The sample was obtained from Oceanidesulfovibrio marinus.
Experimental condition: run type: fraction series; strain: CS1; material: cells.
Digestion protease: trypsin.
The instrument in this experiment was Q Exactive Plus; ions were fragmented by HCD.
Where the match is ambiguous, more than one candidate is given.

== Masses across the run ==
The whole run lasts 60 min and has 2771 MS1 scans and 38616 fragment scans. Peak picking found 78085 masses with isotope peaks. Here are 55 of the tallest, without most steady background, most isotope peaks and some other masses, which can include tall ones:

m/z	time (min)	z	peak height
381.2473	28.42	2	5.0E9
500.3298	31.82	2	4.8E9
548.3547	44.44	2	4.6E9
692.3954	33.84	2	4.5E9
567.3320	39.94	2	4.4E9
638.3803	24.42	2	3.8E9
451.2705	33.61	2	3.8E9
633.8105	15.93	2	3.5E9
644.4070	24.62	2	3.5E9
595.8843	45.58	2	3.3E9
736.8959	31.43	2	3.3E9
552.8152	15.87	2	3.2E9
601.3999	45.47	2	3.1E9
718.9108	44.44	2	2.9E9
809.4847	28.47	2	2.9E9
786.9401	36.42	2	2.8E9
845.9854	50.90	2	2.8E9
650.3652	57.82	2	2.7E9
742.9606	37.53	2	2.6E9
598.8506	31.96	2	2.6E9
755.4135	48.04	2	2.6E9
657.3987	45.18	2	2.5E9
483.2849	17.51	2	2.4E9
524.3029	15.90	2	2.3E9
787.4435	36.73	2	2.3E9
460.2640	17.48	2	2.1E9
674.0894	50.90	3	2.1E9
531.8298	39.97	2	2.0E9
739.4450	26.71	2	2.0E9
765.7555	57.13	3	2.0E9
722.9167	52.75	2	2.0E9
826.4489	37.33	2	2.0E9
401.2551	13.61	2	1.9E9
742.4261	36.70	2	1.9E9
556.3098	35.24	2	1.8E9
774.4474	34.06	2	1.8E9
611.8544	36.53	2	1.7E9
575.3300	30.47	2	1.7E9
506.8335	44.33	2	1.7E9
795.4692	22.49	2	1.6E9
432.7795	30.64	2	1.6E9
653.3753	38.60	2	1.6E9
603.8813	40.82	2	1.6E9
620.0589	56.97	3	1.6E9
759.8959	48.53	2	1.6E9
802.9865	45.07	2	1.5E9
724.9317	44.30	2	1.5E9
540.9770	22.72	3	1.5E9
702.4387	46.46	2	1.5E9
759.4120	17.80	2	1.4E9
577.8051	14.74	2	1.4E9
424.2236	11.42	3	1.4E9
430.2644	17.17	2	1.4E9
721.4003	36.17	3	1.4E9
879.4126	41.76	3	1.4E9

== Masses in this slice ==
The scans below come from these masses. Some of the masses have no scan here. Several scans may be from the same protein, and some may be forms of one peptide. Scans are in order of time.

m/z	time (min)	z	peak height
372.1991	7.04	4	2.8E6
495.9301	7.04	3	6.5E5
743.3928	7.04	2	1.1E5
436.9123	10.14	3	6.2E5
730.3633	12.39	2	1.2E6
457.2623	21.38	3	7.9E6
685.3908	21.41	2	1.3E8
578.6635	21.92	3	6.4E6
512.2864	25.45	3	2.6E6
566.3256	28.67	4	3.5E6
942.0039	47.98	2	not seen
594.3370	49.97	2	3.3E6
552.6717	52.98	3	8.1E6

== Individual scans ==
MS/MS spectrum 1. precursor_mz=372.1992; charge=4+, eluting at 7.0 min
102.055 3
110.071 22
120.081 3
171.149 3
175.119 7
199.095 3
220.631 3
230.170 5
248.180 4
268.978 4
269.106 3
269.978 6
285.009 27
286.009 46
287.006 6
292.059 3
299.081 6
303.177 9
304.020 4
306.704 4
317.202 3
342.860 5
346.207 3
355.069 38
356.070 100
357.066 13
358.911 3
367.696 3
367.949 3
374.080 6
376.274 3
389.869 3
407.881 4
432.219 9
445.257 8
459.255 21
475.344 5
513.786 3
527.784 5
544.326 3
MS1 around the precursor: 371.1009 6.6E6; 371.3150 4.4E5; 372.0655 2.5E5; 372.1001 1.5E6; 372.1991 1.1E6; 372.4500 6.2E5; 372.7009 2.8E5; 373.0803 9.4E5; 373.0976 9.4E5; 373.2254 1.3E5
Shortlist:
1) [TMT6plex]-SFARPEHEQR - 0.99
Protein: Hydantoinase/oxoprolinase family protein (E8L03_14585, A0ABX6NHG3)
Matched peaks:
imm(E): 102.06
imm(H): 110.07
imm(F): 120.08
y1: 175.12
tag ion: 230.17
y2: 303.18
b1: 317.20
b4^2: 346.21
precursor-H2O^4: 367.70
precursor-H2O^4 isotope: 367.95
y3: 432.22
b6^2: 459.26
b7^2: 527.78

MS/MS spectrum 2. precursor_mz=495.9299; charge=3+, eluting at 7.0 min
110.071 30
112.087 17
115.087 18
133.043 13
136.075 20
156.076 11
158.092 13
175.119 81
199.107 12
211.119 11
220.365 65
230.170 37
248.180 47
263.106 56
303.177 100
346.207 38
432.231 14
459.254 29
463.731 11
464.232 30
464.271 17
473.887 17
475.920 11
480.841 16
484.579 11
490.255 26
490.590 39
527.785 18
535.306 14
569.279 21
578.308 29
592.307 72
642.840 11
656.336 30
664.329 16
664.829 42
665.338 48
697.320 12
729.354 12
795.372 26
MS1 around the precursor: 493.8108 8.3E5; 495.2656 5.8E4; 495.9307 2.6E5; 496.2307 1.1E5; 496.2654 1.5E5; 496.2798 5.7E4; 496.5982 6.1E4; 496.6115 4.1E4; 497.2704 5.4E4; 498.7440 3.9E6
Same neutral mass as scan 1, at another charge and at about the same time. Recurring here: scan 1's b4^2, b6^2, b7^2, y1 and y2.
Shortlist:
1) [TMT6plex]-SFARPEHEQR - 0.99
Protein: Hydantoinase/oxoprolinase family protein (E8L03_14585, A0ABX6NHG3)
Matched peaks:
imm(H): 110.07
imm(R-NH3): 112.09
y1-NH3: 158.09
y1: 175.12
tag ion: 230.17
y2: 303.18
b4^2: 346.21
b6^2: 459.25
b2: 464.27
precursor-NH3^3: 490.26
precursor-NH3^3 isotope: 490.59
b7^2: 527.79
b3: 535.31
y4: 569.28
b8^2: 592.31
b9^2: 656.34
y6: 795.37

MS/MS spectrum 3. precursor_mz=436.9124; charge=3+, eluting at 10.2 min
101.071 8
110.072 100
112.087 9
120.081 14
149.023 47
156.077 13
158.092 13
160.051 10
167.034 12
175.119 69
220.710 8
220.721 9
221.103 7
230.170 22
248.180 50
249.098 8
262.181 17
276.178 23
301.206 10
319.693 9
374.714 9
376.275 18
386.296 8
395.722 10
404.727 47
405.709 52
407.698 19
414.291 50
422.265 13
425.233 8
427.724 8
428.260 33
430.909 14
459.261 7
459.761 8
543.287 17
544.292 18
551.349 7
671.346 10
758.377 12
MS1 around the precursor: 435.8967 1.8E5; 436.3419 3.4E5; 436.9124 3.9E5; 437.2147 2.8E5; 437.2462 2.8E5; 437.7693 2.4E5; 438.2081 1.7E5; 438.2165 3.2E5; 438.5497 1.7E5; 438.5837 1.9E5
Shortlist:
1) [TMT6plex]-ALHSQDGPVR - 0.99
Protein: RrF2 family transcriptional regulator (DQK91_01770, A0A6P1ZN03)
Matched peaks:
imm(Q): 101.07
imm(H): 110.07
imm(R-NH3): 112.09
y1-NH3: 158.09
y1: 175.12
tag ion: 230.17
b3^2: 276.18
b1: 301.21
b4^2: 319.69
b5-H2O^2: 374.71
a2: 386.30
b2: 414.29
y4: 428.26
precursor-H2O^3: 430.91
y5: 543.29
b3: 551.35
y6: 671.35
y7: 758.38

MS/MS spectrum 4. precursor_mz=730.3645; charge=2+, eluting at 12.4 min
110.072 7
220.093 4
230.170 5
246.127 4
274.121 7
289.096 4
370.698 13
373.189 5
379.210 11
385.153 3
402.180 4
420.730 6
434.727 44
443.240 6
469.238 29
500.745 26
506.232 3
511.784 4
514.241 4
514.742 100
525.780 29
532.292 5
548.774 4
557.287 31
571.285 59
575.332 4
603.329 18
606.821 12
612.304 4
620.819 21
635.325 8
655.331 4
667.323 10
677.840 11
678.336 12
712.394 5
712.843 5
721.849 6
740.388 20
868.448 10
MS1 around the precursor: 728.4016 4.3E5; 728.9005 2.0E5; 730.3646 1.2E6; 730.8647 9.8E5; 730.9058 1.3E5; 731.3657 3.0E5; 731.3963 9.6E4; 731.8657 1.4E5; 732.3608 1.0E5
Shortlist:
1) [TMT6plex]-AGSSAHQC[Carbamidomethyl]LVNS - 0.99
Protein: RrF2 family transcriptional regulator (DQK91_01770, A0A6P1ZN03)
Matched peaks:
imm(H): 110.07
y2: 220.09
tag ion: 230.17
internal C[Carbamidomethyl]L-CO: 246.13
internal C[Carbamidomethyl]L: 274.12
internal QC[Carbamidomethyl]: 289.10
b6^2: 370.70
internal C[Carbamidomethyl]LV: 373.19
internal QC[Carbamidomethyl]L: 402.18
b7^2: 434.73
b8-NH3^2: 506.23
b8^2: 514.74
b4: 532.29
b9^2: 571.29
a5: 575.33
b5: 603.33
b10-NH3^2: 612.30
b10^2: 620.82
b11^2: 677.84
b11^2 isotope: 678.34
a6: 712.39
precursor-NH3^2: 721.85
b6: 740.39
b7: 868.45

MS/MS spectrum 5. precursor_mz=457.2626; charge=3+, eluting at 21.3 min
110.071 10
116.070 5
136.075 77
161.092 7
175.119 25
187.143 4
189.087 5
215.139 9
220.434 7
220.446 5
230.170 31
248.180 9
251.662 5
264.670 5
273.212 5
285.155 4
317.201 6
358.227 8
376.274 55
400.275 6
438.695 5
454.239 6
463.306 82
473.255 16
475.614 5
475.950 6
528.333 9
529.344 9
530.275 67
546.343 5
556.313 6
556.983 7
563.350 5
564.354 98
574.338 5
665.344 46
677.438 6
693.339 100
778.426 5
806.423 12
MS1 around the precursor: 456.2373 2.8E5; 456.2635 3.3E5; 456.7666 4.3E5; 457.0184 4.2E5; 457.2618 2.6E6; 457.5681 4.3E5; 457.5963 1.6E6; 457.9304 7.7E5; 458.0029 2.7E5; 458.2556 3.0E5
Shortlist:
1) [TMT6plex]-QDGYITSK[TMT6plex] - 0.99
Protein: RrF2 family transcriptional regulator (DQK91_01770, A0A6P1ZN03)
Matched peaks:
imm(Y): 136.08
internal TS-CO: 161.09
internal IT-CO: 187.14
internal TS: 189.09
internal IT: 215.14
tag ion: 230.17
b1: 358.23
y1: 376.27
y2: 463.31
b2: 473.26
b3: 530.28
y3-H2O: 546.34
y3: 564.35
a4: 665.34
y4: 677.44
b4: 693.34
a5: 778.43
b5: 806.42

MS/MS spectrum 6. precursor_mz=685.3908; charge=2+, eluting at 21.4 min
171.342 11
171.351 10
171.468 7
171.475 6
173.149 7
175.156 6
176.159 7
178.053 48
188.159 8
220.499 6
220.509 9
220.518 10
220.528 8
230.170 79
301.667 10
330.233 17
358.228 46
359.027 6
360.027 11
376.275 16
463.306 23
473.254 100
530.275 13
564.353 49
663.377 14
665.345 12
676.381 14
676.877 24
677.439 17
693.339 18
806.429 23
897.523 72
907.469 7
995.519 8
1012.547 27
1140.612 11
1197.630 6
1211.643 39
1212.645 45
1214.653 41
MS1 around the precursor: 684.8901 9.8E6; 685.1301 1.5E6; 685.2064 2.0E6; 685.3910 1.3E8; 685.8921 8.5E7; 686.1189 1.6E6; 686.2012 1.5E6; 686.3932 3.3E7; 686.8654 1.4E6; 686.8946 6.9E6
Same neutral mass as scan 5, in a different charge state and at about the same time. The peaks in common include scan 5's b2, b3, b4, b5, y1, y2, y3 and y4.
Shortlist:
1) [TMT6plex]-QDGYITSK[TMT6plex] - 0.99
Protein: RrF2 family transcriptional regulator (DQK91_01770, A0A6P1ZN03)
Matched peaks:
tag ion: 230.17
a1: 330.23
b1: 358.23
y1: 376.28
y2: 463.31
b2: 473.25
b3: 530.28
y3: 564.35
a4: 665.35
precursor-H2O^2: 676.38
precursor-NH3^2: 676.88
y4: 677.44
b4: 693.34
b5: 806.43
y6: 897.52
b6: 907.47
y7-NH3: 995.52
y7: 1012.55

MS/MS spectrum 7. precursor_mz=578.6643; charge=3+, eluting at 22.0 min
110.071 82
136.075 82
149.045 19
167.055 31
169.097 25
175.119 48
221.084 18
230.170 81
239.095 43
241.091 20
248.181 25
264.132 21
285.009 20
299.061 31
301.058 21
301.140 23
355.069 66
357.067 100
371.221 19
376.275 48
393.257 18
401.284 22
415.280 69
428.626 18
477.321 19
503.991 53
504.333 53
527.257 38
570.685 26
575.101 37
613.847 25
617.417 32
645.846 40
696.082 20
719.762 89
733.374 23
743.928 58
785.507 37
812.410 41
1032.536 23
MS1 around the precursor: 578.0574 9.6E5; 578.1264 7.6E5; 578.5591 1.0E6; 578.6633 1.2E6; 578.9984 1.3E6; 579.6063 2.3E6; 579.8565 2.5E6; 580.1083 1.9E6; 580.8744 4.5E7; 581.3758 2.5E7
Shortlist:
1) [TMT6plex]-YYQQHPALGAK[TMT6plex] - 0.99
Protein: DUF3391 domain-containing protein (E8L03_13455, A0ABX6NJQ5)
Matched peaks:
imm(H): 110.07
imm(Y): 136.08
tag ion: 230.17
y1: 376.28
y6^2: 393.26
y3: 504.33
y4: 617.42
y6: 785.51
b4: 812.41

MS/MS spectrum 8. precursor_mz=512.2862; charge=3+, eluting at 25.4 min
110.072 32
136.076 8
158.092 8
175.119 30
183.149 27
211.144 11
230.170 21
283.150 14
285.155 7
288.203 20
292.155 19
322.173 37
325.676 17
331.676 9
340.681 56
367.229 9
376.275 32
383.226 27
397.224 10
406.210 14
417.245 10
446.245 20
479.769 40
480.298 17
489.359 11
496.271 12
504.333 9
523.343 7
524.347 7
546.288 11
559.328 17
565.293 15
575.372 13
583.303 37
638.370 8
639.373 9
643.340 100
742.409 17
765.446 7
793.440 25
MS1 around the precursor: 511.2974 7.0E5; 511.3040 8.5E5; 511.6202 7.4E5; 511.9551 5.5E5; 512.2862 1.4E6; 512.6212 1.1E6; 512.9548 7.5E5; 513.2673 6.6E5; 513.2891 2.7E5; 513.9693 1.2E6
Shortlist:
1) [TMT6plex]-HESPIVPEELR - 0.99
Protein: Hydantoinase/oxoprolinase family protein (E8L03_14585, A0ABX6NHG3)
Matched peaks:
imm(H): 110.07
y1-NH3: 158.09
y1: 175.12
internal PI-CO: 183.15
internal PI: 211.14
tag ion: 230.17
b3-H2O^2: 283.15
y2: 288.20
b3^2: 292.16
y5^2: 322.17
b4-H2O^2: 331.68
b4^2: 340.68
b1: 367.23
b5^2: 397.22
y3: 417.25
b2: 496.27
y4: 546.29
b3-H2O: 565.29
b3: 583.30
y5: 643.34
y6: 742.41
a5: 765.45
b5: 793.44

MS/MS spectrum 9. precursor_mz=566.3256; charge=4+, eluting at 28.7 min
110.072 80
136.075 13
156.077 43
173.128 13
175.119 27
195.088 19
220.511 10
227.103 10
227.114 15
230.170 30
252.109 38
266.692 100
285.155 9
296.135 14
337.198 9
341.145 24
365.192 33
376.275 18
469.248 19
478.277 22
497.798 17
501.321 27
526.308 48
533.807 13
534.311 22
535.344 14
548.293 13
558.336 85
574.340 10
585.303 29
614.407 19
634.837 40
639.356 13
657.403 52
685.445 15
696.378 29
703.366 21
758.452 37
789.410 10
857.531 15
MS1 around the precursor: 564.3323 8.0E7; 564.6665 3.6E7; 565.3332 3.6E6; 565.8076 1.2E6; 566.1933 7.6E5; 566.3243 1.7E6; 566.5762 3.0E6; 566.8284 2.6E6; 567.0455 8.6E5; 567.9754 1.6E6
Shortlist:
1) GGHLLSEK[TMT6plex]PENITVGQVVR - 0.99
Protein: RrF2 family transcriptional regulator (DQK91_01770, A0A6P1ZN03)
Matched peaks:
imm(H): 110.07
y1: 175.12
internal GH: 195.09
internal PE: 227.10
tag ion: 230.17
b3: 252.11
internal VGQ: 285.16
a4: 337.20
internal PEN: 341.15
b4: 365.19
b5: 478.28
b8^2: 526.31
y5: 558.34
internal SEK[TMT6plex]: 574.34
b10^2: 639.36
y6: 657.40
b11^2: 696.38
y7: 758.45

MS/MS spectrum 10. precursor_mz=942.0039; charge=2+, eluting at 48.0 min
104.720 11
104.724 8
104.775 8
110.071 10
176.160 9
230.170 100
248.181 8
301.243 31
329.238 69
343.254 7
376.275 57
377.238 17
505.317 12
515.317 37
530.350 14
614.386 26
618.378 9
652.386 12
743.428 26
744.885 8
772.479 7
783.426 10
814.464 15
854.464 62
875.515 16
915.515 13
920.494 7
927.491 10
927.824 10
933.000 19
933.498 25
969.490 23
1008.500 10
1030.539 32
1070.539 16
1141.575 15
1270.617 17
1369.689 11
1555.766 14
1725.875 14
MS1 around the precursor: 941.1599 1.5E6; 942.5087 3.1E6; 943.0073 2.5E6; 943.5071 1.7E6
Shortlist:
1) [TMT6plex]-VWVEATNAMFEK[TMT6plex] - 0.90
Protein: RrF2 family transcriptional regulator (DQK91_01770, A0A6P1ZN03)
Matched peaks:
tag ion: 230.17
a1: 301.24
b1: 329.24
y1: 376.28
y2: 505.32
b2: 515.32
b3: 614.39
y3: 652.39
b4: 743.43
y4: 783.43
b5: 814.46
y5: 854.46
b6: 915.52
precursor-H2O^2: 933.00
precursor-NH3^2: 933.50

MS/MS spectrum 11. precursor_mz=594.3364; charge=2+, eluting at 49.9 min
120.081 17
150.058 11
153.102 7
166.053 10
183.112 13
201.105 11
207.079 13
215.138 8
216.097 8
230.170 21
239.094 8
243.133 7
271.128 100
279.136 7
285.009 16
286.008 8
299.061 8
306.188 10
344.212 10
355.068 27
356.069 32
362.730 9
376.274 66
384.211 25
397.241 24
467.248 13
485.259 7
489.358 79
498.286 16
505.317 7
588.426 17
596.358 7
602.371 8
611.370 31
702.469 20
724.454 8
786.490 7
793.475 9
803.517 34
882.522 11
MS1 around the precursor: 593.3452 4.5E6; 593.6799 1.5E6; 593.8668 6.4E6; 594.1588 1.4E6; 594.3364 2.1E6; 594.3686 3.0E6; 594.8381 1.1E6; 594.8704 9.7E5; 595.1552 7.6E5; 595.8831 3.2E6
Shortlist:
1) [TMT6plex]-NPGILSAVGM - 0.90
Protein: Hydantoinase/oxoprolinase family protein (E8L03_14585, A0ABX6NHG3)
Matched peaks:
y1: 150.06
y2: 207.08
tag ion: 230.17
b1: 344.21
b3: 498.29
b4: 611.37
b5: 724.45
b6-H2O: 793.48
b7: 882.52

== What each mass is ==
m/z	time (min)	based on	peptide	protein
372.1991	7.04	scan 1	[TMT6plex]-SFARPEHEQR	Hydantoinase/oxoprolinase family protein (A0ABX6NHG3)
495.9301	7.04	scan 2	[TMT6plex]-SFARPEHEQR	Hydantoinase/oxoprolinase family protein (A0ABX6NHG3)
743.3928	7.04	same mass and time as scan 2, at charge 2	[TMT6plex]-SFARPEHEQR	Hydantoinase/oxoprolinase family protein (A0ABX6NHG3)
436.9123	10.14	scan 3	[TMT6plex]-ALHSQDGPVR	RrF2 family transcriptional regulator (A0A6P1ZN03)
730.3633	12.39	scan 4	[TMT6plex]-AGSSAHQC[Carbamidomethyl]LVNS	RrF2 family transcriptional regulator (A0A6P1ZN03)
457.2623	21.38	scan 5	[TMT6plex]-QDGYITSK[TMT6plex]	RrF2 family transcriptional regulator (A0A6P1ZN03)
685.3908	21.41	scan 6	[TMT6plex]-QDGYITSK[TMT6plex]	RrF2 family transcriptional regulator (A0A6P1ZN03)
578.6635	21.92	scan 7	[TMT6plex]-YYQQHPALGAK[TMT6plex]	DUF3391 domain-containing protein (A0ABX6NJQ5)
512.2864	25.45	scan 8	[TMT6plex]-HESPIVPEELR	Hydantoinase/oxoprolinase family protein (A0ABX6NHG3)
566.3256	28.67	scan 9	GGHLLSEK[TMT6plex]PENITVGQVVR	RrF2 family transcriptional regulator (A0A6P1ZN03)
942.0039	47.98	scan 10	[TMT6plex]-VWVEATNAMFEK[TMT6plex]	RrF2 family transcriptional regulator (A0A6P1ZN03)
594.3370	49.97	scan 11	[TMT6plex]-NPGILSAVGM	Hydantoinase/oxoprolinase family protein (A0ABX6NHG3)
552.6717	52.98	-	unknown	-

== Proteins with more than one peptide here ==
- Scans 1, 2, 8 and 11: 3 peptides of Hydantoinase/oxoprolinase family protein (E8L03_14585, A0ABX6NHG3). These scans cover residues 102-112, 156-165 and 456-465 of its 663 residues.
- Scans 3, 4, 5, 6, 9 and 10: 5 peptides of RrF2 family transcriptional regulator (DQK91_01770, A0A6P1ZN03). These scans cover residues 18-27, 51-58, 63-81, 110-121 and 137-148 of its 148 residues.